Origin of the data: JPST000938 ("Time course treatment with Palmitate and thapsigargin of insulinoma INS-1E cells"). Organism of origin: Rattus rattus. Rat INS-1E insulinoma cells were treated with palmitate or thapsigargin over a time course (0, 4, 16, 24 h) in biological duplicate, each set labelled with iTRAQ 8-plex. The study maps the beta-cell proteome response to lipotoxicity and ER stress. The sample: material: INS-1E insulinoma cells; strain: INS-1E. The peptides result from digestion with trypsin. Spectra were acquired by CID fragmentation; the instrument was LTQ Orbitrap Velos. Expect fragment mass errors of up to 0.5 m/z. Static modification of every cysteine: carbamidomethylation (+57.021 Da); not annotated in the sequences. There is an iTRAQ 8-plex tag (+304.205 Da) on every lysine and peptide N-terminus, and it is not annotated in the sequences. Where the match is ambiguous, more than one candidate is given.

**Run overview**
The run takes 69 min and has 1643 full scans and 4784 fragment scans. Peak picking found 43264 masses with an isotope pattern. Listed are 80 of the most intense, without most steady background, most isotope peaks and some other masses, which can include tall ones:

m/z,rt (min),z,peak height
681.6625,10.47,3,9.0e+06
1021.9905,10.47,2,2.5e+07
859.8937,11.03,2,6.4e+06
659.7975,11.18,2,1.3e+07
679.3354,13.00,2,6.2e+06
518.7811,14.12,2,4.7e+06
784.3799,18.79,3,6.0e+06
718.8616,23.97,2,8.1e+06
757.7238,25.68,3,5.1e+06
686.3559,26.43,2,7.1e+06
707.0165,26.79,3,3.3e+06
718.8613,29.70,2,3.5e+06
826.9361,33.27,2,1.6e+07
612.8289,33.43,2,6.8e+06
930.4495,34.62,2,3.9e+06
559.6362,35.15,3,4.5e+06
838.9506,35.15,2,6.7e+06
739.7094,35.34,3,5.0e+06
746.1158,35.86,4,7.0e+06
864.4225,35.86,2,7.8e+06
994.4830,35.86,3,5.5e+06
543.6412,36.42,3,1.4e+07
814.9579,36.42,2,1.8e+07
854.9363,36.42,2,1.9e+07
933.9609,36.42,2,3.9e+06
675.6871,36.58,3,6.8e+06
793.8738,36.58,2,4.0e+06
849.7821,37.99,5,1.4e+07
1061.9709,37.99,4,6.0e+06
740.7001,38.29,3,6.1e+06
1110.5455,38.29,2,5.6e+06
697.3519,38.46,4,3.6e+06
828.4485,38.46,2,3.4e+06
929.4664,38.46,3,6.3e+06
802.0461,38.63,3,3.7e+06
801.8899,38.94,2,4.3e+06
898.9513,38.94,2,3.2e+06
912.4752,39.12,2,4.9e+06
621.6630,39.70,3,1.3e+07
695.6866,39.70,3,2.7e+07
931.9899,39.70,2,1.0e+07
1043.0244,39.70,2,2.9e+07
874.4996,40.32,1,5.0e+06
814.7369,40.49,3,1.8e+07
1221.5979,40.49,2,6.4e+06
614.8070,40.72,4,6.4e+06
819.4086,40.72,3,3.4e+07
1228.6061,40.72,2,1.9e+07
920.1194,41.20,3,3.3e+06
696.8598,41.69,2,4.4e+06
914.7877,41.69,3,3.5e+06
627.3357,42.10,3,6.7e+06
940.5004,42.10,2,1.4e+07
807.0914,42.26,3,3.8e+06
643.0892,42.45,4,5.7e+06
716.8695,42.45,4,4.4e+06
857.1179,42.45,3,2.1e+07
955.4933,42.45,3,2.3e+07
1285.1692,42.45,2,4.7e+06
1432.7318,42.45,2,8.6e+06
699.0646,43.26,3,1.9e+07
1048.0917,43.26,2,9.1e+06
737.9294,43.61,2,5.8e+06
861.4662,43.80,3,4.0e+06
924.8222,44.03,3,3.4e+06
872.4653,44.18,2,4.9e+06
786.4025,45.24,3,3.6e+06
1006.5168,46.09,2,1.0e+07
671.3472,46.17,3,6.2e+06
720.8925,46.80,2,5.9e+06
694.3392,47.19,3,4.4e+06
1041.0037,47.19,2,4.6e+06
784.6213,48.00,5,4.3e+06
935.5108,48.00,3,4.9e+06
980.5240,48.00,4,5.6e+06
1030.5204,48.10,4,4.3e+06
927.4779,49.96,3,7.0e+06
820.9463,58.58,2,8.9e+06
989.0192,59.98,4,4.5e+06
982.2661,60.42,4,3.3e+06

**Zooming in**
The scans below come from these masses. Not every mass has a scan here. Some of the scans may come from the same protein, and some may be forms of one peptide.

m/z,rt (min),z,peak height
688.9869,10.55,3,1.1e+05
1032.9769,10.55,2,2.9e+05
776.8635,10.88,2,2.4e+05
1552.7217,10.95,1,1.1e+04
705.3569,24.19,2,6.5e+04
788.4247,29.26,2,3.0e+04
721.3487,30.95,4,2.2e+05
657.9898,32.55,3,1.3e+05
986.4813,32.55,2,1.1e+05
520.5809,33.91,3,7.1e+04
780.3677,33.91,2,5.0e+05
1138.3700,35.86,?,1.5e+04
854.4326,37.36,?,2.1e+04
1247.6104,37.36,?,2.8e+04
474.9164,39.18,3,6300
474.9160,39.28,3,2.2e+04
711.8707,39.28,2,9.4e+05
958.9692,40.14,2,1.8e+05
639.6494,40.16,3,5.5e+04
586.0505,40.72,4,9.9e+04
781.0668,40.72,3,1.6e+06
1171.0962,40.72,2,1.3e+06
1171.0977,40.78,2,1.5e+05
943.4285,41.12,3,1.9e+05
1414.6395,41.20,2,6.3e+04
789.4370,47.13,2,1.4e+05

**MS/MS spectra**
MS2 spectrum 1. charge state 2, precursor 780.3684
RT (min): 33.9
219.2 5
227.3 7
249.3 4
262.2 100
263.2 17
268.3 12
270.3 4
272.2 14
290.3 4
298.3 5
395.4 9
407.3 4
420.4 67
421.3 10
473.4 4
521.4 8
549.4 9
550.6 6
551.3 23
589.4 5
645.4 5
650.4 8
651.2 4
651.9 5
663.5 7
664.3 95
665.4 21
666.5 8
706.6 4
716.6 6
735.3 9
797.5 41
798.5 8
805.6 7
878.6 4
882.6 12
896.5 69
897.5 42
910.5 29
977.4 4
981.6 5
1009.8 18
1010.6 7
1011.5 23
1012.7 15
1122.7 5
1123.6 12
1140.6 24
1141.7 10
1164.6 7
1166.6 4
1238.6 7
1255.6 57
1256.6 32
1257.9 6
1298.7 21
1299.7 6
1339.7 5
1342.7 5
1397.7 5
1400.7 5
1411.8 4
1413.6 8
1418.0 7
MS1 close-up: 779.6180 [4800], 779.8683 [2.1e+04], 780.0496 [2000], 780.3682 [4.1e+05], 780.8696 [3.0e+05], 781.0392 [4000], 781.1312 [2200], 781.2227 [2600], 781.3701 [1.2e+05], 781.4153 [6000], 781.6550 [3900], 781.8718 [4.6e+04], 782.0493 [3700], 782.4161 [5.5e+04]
Fragment matches:
m/z 262.2: y2
m/z 551.3: y4
m/z 650.4: y5
m/z 797.5: y6
m/z 896.5: y7
m/z 1011.5: y8
m/z 1140.6: y9
m/z 420.4: b1
m/z 549.4: b2
m/z 664.3: b3
m/z 910.5: b5
m/z 1009.8: b6
m/z 1298.7: b8
m/z 1122.7: y9-H2O
m/z 1123.6: y9-NH3
m/z 521.4: a2
m/z 735.3: a4
m/z 981.6: a6
m/z 421.3: b1 iso1
m/z 651.2: y5 iso1
m/z 665.4: b3 iso1
m/z 798.5: y6 iso1
m/z 897.5: y7 iso1
m/z 1010.6: b6 iso1
m/z 1012.7: y8 iso1
m/z 1141.7: y9 iso1
m/z 1299.7: b8 iso1
Best match: DEDVFVCESR
Reliability: 0.99

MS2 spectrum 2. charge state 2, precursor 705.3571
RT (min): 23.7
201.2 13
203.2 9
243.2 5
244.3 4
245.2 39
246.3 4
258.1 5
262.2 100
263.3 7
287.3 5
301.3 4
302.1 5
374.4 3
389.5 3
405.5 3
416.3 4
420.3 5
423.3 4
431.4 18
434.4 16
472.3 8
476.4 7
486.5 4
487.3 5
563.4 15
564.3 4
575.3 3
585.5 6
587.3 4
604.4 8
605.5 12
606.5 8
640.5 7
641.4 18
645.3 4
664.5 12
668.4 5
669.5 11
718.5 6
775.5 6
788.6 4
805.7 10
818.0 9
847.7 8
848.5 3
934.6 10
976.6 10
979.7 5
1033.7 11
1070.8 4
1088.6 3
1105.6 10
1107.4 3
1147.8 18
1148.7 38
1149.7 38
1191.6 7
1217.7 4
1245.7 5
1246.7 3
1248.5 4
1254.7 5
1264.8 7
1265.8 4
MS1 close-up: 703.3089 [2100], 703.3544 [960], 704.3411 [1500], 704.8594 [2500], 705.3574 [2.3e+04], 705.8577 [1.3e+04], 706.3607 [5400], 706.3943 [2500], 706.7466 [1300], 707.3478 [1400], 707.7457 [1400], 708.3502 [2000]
Fragment matches:
m/z 262.2: y2
m/z 476.4: y4
m/z 605.5: y5
m/z 718.5: y6
m/z 847.7: y7
m/z 976.6: y8
m/z 434.4: b1
m/z 563.4: b2
m/z 805.7: b4
m/z 934.6: b5
m/z 1033.7: b6
m/z 1148.7: b7
m/z 245.2: y2-NH3
m/z 1217.7: b8-H2O
m/z 664.5: a3
m/z 564.3: b2 iso1
m/z 848.5: y7 iso1
Best match: EEEIEVDSR
Reliability: 0.99

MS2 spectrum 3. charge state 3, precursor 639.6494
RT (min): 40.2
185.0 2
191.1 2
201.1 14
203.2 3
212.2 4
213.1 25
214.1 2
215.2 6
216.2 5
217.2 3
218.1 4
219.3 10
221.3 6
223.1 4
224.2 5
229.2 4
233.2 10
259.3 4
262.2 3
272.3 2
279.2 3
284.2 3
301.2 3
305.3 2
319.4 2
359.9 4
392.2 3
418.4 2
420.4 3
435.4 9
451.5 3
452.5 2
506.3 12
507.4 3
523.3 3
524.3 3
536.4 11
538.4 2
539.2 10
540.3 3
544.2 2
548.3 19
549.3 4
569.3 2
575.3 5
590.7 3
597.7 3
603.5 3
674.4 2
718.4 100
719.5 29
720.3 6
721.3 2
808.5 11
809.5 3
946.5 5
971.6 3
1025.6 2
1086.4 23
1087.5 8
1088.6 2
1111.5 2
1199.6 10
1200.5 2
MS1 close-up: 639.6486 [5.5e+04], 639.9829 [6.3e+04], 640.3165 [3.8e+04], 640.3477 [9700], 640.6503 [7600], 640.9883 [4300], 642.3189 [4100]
Fragment matches:
m/z 435.4: y3
m/z 218.1: y3++
m/z 506.3: y4
m/z 718.4: y6
m/z 359.9: y6++
m/z 946.5: y8
m/z 420.4: b1
m/z 548.3: b2
m/z 808.5: b4
m/z 971.6: b5
m/z 1086.4: b6
m/z 1199.6: b7
m/z 507.4: y4 iso1
m/z 549.3: b2 iso1
m/z 719.5: y6 iso1
m/z 809.5: b4 iso1
m/z 1087.5: b6 iso1
m/z 1200.5: b7 iso1
Best match: DQPYYDIPDAPYR
Reliability: 0.99

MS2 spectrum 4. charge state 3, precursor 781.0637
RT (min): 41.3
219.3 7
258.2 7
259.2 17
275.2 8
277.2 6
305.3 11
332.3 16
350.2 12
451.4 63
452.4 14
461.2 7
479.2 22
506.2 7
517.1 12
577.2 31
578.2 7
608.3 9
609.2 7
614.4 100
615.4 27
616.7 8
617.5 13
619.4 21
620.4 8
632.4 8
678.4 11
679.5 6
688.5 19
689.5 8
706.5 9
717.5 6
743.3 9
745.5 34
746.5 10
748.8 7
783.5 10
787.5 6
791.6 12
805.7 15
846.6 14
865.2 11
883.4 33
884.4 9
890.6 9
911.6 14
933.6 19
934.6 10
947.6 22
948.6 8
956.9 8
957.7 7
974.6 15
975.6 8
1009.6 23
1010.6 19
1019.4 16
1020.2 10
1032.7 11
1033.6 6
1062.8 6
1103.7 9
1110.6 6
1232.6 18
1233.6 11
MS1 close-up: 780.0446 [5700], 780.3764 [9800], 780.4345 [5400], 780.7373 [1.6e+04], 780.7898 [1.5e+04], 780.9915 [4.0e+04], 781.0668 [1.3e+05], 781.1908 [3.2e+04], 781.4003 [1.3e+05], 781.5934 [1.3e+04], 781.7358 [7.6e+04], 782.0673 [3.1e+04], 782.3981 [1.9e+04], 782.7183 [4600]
Fragment matches:
m/z 577.2: y4
m/z 1009.6: y5
m/z 619.4: b4
m/z 706.5: b5
m/z 805.7: b6
m/z 933.6: b7
m/z 1032.7: b8
m/z 517.1: b8++
m/z 617.5: b10++
m/z 883.4: b12++
m/z 956.9: b13++
m/z 479.2: y4-H3PO4
m/z 688.5: b5-H2O
m/z 787.5: b6-H2O
m/z 947.6: b13-H2O++
m/z 678.4: a5
m/z 578.2: y4 iso1
m/z 620.4: b4 iso1
m/z 689.5: b5-H2O iso1
m/z 934.6: b7 iso1
m/z 1033.6: b8 iso1
Best match: GGSISVQVNSVKFDS[Phospho]E
Reliability: 0.95

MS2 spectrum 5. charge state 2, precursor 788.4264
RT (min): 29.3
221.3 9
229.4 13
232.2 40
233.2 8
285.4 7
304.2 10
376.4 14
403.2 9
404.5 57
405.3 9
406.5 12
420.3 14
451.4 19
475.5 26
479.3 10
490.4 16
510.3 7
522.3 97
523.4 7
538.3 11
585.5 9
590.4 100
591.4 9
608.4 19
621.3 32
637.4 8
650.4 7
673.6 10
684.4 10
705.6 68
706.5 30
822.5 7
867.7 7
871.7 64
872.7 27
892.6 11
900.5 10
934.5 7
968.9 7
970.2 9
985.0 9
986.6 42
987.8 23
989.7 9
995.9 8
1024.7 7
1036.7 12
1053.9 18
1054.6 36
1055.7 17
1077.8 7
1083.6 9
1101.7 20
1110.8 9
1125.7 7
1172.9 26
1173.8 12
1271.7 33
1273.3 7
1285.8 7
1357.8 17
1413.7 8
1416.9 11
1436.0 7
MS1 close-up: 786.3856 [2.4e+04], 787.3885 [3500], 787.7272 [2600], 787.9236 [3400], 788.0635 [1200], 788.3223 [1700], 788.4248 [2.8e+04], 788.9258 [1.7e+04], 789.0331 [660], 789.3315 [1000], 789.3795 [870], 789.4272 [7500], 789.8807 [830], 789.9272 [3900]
Fragment matches:
m/z 451.4: y1
m/z 522.3: y2
m/z 637.4: y3
m/z 871.7: y5
m/z 986.6: y6
m/z 1101.7: y7
m/z 1172.9: y8
m/z 404.5: b1
m/z 475.5: b2
m/z 590.4: b3
m/z 705.6: b4
m/z 1054.6: b7
m/z 1125.7: b8
m/z 1083.6: y7-H2O
m/z 1036.7: b7-H2O
m/z 376.4: a1
m/z 405.3: b1 iso1
m/z 523.4: y2 iso1
m/z 591.4: b3 iso1
m/z 706.5: b4 iso1
m/z 872.7: y5 iso1
m/z 987.8: y6 iso1
m/z 1055.7: b7 iso1
m/z 1173.8: y8 iso1
Best match: VADN[Deamidated]SFDAK
Reliability: 0.99

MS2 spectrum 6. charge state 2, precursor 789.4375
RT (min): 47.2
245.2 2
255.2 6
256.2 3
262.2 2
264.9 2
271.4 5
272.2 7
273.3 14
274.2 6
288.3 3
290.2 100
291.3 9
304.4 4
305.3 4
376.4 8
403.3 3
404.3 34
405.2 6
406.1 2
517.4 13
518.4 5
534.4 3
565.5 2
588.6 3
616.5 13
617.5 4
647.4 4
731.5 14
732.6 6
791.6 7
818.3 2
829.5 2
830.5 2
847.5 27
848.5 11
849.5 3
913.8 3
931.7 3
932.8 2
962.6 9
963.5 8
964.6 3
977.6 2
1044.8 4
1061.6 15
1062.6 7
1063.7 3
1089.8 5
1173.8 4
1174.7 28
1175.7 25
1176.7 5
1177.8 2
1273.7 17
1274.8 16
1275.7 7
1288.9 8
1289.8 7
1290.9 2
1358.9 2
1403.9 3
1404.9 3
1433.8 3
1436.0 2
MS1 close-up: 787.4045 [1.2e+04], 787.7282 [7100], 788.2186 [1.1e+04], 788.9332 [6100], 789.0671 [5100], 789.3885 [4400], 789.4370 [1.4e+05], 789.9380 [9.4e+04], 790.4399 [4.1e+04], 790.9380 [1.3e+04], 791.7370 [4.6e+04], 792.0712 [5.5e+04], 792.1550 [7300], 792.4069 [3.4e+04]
Fragment matches:
m/z 290.2: y2
m/z 405.2: y3
m/z 534.4: y4
m/z 647.4: y5
m/z 847.5: y7
m/z 962.6: y8
m/z 1061.6: y9
m/z 1174.7: y10
m/z 404.3: b1
m/z 517.4: b2
m/z 616.5: b3
m/z 731.5: b4
m/z 931.7: b6
m/z 1044.8: b7
m/z 1173.8: b8
m/z 1288.9: b9
m/z 1403.9: b10
m/z 272.2: y2-H2O
m/z 273.3: y2-NH3
m/z 829.5: y7-H2O
m/z 913.8: b6-H2O
m/z 376.4: a1
m/z 588.6: a3
m/z 406.1: y3 iso1
m/z 518.4: b2 iso1
m/z 617.5: b3 iso1
m/z 732.6: b4 iso1
m/z 848.5: y7 iso1
m/z 932.8: b6 iso1
m/z 1062.6: y9 iso1
m/z 1175.7: y10 iso1
m/z 1289.8: b9 iso1
m/z 1404.9: b10 iso1
Best match: VLVDSLLEDDR
Reliability: 0.99

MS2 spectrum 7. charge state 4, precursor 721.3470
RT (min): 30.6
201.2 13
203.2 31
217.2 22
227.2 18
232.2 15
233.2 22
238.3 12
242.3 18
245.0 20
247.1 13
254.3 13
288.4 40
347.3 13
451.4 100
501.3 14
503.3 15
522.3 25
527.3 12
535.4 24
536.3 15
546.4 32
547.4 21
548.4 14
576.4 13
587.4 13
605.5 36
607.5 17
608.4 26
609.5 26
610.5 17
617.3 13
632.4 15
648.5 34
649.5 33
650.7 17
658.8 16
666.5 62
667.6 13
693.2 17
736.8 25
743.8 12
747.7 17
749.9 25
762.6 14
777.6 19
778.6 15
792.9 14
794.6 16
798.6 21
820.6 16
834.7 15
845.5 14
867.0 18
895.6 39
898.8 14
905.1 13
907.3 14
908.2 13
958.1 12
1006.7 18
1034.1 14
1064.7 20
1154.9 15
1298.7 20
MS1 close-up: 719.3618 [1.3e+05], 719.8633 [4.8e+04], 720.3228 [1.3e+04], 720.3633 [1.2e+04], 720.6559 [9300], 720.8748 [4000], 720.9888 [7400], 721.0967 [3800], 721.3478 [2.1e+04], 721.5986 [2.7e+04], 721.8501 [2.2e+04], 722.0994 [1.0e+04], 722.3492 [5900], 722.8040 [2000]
Fragment matches:
m/z 451.4: y1
m/z 522.3: y2
m/z 609.5: y3
m/z 666.5: y4
m/z 658.8: y11++
m/z 576.4: b2
m/z 907.3: b14++
m/z 648.5: y4-H2O
m/z 667.6: y4 iso1
Best match: RDDIEDGDSM[Oxidation]ISSATSDTGSAK
Reliability: 0.50
Runners-up: DDIEDGDSM[Oxidation]ISSATSDTGSAKR [0.10]

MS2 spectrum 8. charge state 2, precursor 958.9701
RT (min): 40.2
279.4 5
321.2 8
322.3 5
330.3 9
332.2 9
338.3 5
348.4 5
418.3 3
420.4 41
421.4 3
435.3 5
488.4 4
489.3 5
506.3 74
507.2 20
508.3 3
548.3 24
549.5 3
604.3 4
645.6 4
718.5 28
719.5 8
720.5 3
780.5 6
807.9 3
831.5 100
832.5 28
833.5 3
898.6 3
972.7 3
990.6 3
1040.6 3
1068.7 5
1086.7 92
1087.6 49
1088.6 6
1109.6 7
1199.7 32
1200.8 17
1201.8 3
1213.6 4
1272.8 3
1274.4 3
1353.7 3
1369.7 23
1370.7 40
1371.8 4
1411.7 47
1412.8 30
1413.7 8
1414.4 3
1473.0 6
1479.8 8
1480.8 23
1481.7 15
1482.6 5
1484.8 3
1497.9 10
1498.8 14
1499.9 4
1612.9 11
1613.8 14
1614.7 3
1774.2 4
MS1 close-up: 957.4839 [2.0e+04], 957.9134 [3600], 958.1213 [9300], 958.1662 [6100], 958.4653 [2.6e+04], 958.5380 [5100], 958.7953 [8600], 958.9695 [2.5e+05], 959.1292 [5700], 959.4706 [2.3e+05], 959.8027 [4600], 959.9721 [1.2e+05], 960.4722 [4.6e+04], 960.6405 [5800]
The same neutral mass as scan 3, at another charge and at about the same time. Recurring here: that scan's b1, b2, b6, b7, y3, y4 and y6.
Fragment matches:
m/z 338.3: y2
m/z 435.3: y3
m/z 506.3: y4
m/z 718.5: y6
m/z 831.5: y7
m/z 1109.6: y9
m/z 1272.8: y10
m/z 1369.7: y11
m/z 1497.9: y12
m/z 420.4: b1
m/z 548.3: b2
m/z 645.6: b3
m/z 1086.7: b6
m/z 1199.7: b7
m/z 1411.7: b9
m/z 321.2: y2-NH3
m/z 418.3: y3-NH3
m/z 488.4: y4-H2O
m/z 489.3: y4-NH3
m/z 604.3: y5-NH3
m/z 1479.8: y12-H2O
m/z 1480.8: y12-NH3
m/z 1068.7: b6-H2O
m/z 780.5: a4
m/z 421.4: b1 iso1
m/z 507.2: y4 iso1
m/z 719.5: y6 iso1
m/z 832.5: y7 iso1
m/z 1087.6: b6 iso1
m/z 1200.8: b7 iso1
m/z 1412.8: b9 iso1
m/z 1481.7: y12-NH3 iso1
Best match: DQPYYDIPDAPYR
Reliability: 0.99

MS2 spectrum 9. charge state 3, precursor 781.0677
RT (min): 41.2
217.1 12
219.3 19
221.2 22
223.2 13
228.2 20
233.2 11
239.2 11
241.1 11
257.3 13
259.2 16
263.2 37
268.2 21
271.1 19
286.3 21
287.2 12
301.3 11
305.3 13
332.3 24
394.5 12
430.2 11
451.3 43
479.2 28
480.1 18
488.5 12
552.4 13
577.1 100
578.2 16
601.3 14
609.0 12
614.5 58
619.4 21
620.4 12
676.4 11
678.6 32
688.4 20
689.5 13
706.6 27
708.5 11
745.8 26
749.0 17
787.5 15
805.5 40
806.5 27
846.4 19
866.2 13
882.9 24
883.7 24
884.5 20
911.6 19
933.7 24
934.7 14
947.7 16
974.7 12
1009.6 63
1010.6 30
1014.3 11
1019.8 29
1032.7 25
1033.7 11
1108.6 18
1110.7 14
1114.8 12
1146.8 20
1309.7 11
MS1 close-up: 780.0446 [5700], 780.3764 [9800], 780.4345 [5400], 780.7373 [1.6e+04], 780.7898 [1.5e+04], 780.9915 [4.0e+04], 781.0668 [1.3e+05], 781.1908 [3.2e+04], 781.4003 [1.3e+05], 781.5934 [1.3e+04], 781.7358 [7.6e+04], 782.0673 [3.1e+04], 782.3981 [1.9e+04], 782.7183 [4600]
Same precursor as scan 4 and at about the same time. The peaks in common include scan 4's b4, b5, b6, b7, b8, y4 and y5.
Fragment matches:
m/z 430.2: y3
m/z 577.1: y4
m/z 1009.6: y5
m/z 1108.6: y6
m/z 1309.7: y8
m/z 619.4: b4
m/z 706.6: b5
m/z 805.5: b6
m/z 933.7: b7
m/z 1032.7: b8
m/z 1146.8: b9
m/z 1014.3: b14++
m/z 217.1: y2-H3PO4
m/z 332.3: y3-H3PO4
m/z 479.2: y4-H3PO4
m/z 911.6: y5-H3PO4
m/z 787.5: b6-H2O
m/z 947.7: b13-H2O++
m/z 578.2: y4 iso1
m/z 934.7: b7 iso1
m/z 1010.6: y5 iso1
m/z 1033.7: b8 iso1
Best match: GGSISVQVNSVKFDS[Phospho]E
Reliability: 0.98

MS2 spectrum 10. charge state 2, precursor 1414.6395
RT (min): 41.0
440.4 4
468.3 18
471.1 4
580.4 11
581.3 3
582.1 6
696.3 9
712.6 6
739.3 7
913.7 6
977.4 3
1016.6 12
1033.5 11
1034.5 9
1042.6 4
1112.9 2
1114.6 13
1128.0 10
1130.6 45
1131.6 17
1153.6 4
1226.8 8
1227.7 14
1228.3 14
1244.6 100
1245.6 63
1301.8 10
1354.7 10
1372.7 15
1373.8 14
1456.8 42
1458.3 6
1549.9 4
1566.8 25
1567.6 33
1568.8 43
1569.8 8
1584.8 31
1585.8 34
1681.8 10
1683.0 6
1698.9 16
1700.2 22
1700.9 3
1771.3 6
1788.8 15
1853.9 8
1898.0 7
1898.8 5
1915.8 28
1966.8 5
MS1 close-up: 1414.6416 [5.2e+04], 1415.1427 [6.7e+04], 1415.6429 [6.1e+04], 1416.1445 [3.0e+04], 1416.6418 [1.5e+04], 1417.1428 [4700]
Fragment matches:
m/z 1033.5: y9
m/z 1130.6: y10
m/z 1456.8: y13
m/z 1584.8: y14
m/z 1915.8: y17
m/z 468.3: b1
m/z 913.7: b4
m/z 1042.6: b5
m/z 1372.7: b8
m/z 1698.9: b11
m/z 1016.6: y9-NH3
m/z 1898.0: y17-H2O
m/z 1354.7: b8-H2O
m/z 440.4: a1
m/z 1227.7: b7-NH3 or y11-NH3
m/z 1244.6: y11 or b7
m/z 1566.8: b10-H2O or y14-H2O
m/z 1567.6: b10-NH3 or y14-NH3
m/z 1681.8: b11-NH3 or y15-H2O
m/z 1131.6: y10 iso1
m/z 1373.8: b8 iso1
m/z 1585.8: y14 iso1
Best match: YLNW[Dioxidation]ESDQPDNPGEENCGVIR
Reliability: 0.85

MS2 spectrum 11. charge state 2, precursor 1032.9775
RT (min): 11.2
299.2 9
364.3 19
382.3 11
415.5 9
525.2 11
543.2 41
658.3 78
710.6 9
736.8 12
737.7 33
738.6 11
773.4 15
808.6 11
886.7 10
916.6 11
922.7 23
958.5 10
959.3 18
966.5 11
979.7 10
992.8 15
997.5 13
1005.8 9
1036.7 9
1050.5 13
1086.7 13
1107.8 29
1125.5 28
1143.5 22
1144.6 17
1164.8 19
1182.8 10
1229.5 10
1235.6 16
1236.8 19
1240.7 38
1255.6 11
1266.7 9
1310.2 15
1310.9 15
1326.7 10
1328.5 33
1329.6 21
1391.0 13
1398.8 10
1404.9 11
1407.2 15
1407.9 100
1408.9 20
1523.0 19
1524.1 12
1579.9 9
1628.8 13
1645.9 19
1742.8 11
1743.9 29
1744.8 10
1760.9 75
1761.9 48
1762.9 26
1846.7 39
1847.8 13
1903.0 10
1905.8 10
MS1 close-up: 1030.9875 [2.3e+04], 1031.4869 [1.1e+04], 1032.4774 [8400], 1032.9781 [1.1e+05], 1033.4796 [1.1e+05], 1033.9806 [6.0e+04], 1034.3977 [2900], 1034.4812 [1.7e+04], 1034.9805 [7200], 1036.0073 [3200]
Fragment matches:
m/z 543.2: y4
m/z 658.3: y5
m/z 773.4: y6
m/z 958.5: y9
m/z 1143.5: y12
m/z 1328.5: y14
m/z 737.7: b1
m/z 922.7: b3
m/z 979.7: b4
m/z 1036.7: b5
m/z 1107.8: b6
m/z 1164.8: b7
m/z 1407.9: b10
m/z 1523.0: b11
m/z 525.2: y4-H2O
m/z 1125.5: y12-H2O
m/z 738.6: b1 iso1
m/z 1144.6: y12 iso1
m/z 1329.6: y14 iso1
m/z 1408.9: b10 iso1
m/z 1524.1: b11 iso1
Best match: KGQGGAGAGDDEEED plus a sodium ion in place of a proton (+21.982 Da), site not determined
Reliability: 0.90

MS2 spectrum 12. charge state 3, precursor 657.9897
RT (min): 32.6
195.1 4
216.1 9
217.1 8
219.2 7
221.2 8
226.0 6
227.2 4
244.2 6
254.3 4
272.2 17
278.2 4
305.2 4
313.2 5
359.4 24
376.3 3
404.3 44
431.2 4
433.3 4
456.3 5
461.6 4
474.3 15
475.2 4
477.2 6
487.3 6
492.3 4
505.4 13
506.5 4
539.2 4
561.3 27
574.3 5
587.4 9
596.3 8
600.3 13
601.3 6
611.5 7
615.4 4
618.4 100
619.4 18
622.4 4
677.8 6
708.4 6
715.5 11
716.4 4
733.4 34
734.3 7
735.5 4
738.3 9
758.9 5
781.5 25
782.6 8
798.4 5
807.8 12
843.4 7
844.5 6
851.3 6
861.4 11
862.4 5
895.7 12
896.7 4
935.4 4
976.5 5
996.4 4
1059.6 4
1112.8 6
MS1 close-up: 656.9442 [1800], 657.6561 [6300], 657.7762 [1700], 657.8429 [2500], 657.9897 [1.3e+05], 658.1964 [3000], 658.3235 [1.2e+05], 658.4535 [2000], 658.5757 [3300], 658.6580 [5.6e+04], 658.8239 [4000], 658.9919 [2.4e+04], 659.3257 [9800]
Fragment matches:
m/z 272.2: y2
m/z 359.4: y3
m/z 474.3: y4
m/z 561.3: y5
m/z 618.4: y6
m/z 733.4: y7
m/z 861.4: y8
m/z 431.2: y8++
m/z 976.5: y9
m/z 539.2: y10++
m/z 596.3: y11++
m/z 404.3: b1
m/z 505.4: b2
m/z 781.5: b4
m/z 895.7: b5
m/z 807.8: b12++
m/z 254.3: y2-H2O
m/z 456.3: y4-H2O
m/z 600.3: y6-H2O
m/z 843.4: y8-H2O
m/z 587.4: y11-H2O++
m/z 376.3: a1
m/z 475.2: y4 iso1
m/z 506.5: b2 iso1
m/z 619.4: y6 iso1
m/z 782.6: b4 iso1
m/z 862.4: y8 iso1
m/z 896.7: b5 iso1
Best match: VTLYNTDQDGSDSPR
Reliability: 0.99

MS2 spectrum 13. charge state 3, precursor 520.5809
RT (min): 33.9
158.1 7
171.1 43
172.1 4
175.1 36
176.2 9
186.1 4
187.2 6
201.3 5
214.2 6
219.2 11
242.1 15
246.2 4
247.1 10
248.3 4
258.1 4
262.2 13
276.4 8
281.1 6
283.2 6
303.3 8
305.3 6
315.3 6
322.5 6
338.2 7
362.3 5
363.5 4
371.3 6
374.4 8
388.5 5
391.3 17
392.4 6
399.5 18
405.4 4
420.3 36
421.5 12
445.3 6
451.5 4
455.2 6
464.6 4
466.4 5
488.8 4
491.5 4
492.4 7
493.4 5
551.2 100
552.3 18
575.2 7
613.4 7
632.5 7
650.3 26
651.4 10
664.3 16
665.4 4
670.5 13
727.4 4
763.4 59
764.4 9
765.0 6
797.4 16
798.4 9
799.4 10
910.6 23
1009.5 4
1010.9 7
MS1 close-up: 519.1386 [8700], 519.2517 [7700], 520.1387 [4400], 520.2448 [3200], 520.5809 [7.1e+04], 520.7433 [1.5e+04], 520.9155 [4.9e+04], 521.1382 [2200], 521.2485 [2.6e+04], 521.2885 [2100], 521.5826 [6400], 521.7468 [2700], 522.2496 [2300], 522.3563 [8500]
The same neutral mass as scan 1, in a different charge state and at about the same time. Shared peaks include scan 1's b1, b3, b5, b6, y2, y4, y5 and y6.
Fragment matches:
m/z 175.1: y1
m/z 262.2: y2
m/z 391.3: y3
m/z 551.2: y4
m/z 650.3: y5
m/z 797.4: y6
m/z 399.5: y6++
m/z 420.3: b1
m/z 664.3: b3
m/z 763.4: b4
m/z 910.6: b5
m/z 1009.5: b6
m/z 158.1: y1-NH3
m/z 392.4: y3 iso1
m/z 421.5: b1 iso1
m/z 552.3: y4 iso1
m/z 651.4: y5 iso1
m/z 665.4: b3 iso1
m/z 764.4: b4 iso1
m/z 798.4: y6 iso1
Best match: DEDVFVCESR
Reliability: 0.99

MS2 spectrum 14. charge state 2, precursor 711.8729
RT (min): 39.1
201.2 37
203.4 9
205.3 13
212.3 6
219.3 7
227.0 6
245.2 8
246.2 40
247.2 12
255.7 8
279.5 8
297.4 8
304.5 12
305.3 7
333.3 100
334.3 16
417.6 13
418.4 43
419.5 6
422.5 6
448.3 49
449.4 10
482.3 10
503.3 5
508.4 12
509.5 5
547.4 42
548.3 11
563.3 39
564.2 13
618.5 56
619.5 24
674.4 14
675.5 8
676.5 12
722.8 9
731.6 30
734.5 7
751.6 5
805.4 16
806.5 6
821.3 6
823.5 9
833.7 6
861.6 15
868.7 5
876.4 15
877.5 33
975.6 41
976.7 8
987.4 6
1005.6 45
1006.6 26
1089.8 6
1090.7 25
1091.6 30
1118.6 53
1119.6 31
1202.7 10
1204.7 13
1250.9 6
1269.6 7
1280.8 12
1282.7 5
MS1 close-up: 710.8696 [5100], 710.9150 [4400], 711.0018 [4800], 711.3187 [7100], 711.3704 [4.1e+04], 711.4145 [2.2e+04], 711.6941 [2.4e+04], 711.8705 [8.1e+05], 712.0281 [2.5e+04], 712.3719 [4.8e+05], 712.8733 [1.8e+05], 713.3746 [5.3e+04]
Fragment matches:
m/z 246.2: y2
m/z 333.3: y3
m/z 448.3: y4
m/z 563.3: y5
m/z 805.4: y7
m/z 876.4: y8
m/z 1005.6: y9
m/z 503.3: y9++
m/z 418.4: b1
m/z 547.4: b2
m/z 618.5: b3
m/z 731.6: b4
m/z 975.6: b6
m/z 1090.7: b7
m/z 674.4: y6-H2O
m/z 987.4: y9-H2O
m/z 419.5: b1 iso1
m/z 449.4: y4 iso1
m/z 548.3: b2 iso1
m/z 564.2: y5 iso1
m/z 619.5: b3 iso1
m/z 806.5: y7 iso1
m/z 976.7: b6 iso1
m/z 1006.6: y9 iso1
Best match: LEAIEDDSAR
Reliability: 0.99

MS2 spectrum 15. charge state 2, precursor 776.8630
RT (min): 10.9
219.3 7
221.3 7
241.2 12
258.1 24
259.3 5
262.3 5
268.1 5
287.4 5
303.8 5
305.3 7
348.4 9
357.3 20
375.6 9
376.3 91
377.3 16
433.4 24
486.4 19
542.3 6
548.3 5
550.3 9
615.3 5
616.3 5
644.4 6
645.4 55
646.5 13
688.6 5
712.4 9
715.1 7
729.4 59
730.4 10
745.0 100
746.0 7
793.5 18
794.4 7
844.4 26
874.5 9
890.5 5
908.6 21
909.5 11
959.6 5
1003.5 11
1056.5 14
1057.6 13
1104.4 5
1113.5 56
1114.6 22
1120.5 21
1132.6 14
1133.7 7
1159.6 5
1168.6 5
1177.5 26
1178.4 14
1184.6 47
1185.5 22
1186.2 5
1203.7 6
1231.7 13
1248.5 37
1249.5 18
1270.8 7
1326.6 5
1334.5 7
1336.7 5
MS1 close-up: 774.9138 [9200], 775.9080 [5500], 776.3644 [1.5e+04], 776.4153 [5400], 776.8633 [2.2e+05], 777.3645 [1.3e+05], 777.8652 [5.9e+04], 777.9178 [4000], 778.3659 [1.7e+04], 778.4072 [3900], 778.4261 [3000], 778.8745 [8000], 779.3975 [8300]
Fragment matches:
m/z 550.3: y4
m/z 793.5: y6
m/z 908.6: y7
m/z 1120.5: y9
m/z 1177.5: y10
m/z 376.3: b1
m/z 433.4: b2
m/z 645.4: b4
m/z 874.5: b6
m/z 1003.5: b7
m/z 1132.6: b8
m/z 1231.7: b9
m/z 305.3: y2-NH3
m/z 890.5: y7-H2O
m/z 1159.6: y10-H2O
m/z 348.4: a1
m/z 1203.7: a9
m/z 377.3: b1 iso1
m/z 646.5: b4 iso1
m/z 794.4: y6 iso1
m/z 909.5: y7 iso1
m/z 1133.7: b8 iso1
m/z 1178.4: y10 iso1
Best match: AGPDDNEEVM[Oxidation]R
Reliability: 0.99

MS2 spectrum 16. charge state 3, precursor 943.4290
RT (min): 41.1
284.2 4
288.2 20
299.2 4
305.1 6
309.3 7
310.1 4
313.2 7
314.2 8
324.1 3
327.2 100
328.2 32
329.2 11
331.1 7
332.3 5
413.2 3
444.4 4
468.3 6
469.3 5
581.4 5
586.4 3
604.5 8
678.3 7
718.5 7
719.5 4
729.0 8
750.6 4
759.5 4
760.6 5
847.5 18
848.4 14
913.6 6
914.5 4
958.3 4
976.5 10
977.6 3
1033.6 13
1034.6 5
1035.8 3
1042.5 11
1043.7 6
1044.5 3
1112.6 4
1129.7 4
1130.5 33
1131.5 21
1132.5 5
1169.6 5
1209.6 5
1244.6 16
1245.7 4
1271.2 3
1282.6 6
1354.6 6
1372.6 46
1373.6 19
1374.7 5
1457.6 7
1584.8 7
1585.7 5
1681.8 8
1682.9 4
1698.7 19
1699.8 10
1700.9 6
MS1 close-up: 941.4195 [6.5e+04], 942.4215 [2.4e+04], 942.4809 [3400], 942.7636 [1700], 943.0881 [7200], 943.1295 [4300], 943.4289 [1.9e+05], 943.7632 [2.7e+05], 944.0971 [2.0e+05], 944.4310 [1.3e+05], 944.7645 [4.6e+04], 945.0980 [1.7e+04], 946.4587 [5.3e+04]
The same neutral mass as scan 10, at another charge and at about the same time. Shared peaks include that scan's b1, b4, b5, b8, b11, y9 and y10.
Fragment matches:
m/z 288.2: y2
m/z 444.4: y4
m/z 604.5: y5
m/z 718.5: y6
m/z 847.5: y7
m/z 976.5: y8
m/z 1033.6: y9
m/z 1130.5: y10
m/z 729.0: y13++
m/z 468.3: b1
m/z 581.4: b2
m/z 913.6: b4
m/z 1042.5: b5
m/z 1129.7: b6
m/z 1372.6: b8
m/z 1698.7: b11
m/z 1271.2: b19++
m/z 586.4: y5-H2O
m/z 1354.6: b8-H2O
m/z 1244.6: y11 or b7
m/z 1681.8: y15-H2O or b11-NH3
m/z 719.5: y6 iso1
m/z 914.5: b4 iso1
m/z 977.6: y8 iso1
m/z 1034.6: y9 iso1
m/z 1131.5: y10 iso1
m/z 1373.6: b8 iso1
Best match: YLNW[Dioxidation]ESDQPDNPGEENCGVIR
Reliability: 0.90

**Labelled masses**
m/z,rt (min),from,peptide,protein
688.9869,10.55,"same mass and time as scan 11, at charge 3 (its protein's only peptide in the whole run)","KGQGGAGAGDDEEED plus a sodium ion in place of a proton (+21.982 Da), site not determined",Rps9 (rests on one peptide)
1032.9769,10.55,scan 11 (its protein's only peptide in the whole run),KGQGGAGAGDDEEED with a sodium ion in place of a proton (+21.982 Da) (unlocalised),Rps9 (rests on one peptide)
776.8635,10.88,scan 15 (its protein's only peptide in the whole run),AGPDDNEEVM[Oxidation]R,Gtf2e1 (rests on one peptide)
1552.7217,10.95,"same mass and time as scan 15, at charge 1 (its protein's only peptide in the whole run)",AGPDDNEEVM[Oxidation]R,Gtf2e1 (rests on one peptide)
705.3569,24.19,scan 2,EEEIEVDSR,Nolc1
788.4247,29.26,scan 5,VADN[Deamidated]SFDAK,Nolc1
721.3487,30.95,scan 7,RDDIEDGDSM[Oxidation]ISSATSDTGSAK (uncertain),"Protein polybromo-1 (A6KG07), if the peptide is right"
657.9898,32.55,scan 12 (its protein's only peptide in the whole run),VTLYNTDQDGSDSPR,Foxj3 (rests on one peptide)
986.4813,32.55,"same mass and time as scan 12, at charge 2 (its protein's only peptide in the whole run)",VTLYNTDQDGSDSPR,Foxj3 (rests on one peptide)
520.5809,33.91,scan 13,DEDVFVCESR,Protein polybromo-1 (A6KG07)
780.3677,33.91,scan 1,DEDVFVCESR,Protein polybromo-1 (A6KG07)
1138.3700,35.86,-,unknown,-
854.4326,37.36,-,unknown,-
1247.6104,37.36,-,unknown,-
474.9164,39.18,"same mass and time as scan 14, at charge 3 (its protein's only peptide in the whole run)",LEAIEDDSAR,Usp14 (rests on one peptide)
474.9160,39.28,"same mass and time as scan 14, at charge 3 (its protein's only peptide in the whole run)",LEAIEDDSAR,Usp14 (rests on one peptide)
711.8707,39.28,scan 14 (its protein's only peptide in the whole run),LEAIEDDSAR,Usp14 (rests on one peptide)
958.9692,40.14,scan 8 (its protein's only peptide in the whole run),DQPYYDIPDAPYR,Pi4ka (rests on one peptide)
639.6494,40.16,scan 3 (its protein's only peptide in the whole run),DQPYYDIPDAPYR,Pi4ka (rests on one peptide)
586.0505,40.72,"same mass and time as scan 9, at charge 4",GGSISVQVNSVKFDS[Phospho]E,Nolc1
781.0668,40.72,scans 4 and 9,GGSISVQVNSVKFDS[Phospho]E,Nolc1
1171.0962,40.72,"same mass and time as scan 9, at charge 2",GGSISVQVNSVKFDS[Phospho]E,Nolc1
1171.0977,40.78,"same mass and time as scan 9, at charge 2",GGSISVQVNSVKFDS[Phospho]E,Nolc1
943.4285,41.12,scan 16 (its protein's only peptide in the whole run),YLNW[Dioxidation]ESDQPDNPGEENCGVIR,Mrc2 (rests on one peptide)
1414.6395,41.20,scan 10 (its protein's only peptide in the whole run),YLNW[Dioxidation]ESDQPDNPGEENCGVIR,Mrc2 (rests on one peptide)
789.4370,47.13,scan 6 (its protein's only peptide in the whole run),VLVDSLLEDDR,Nup205 (rests on one peptide)

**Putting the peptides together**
- Scans 2, 4, 5 and 9: 3 peptides of Nucleolar and coiled-body phosphoprotein 1 (Nolc1, P41777, Rattus norvegicus). These scans cover residues 635-652 and 689-704 of its 704 residues.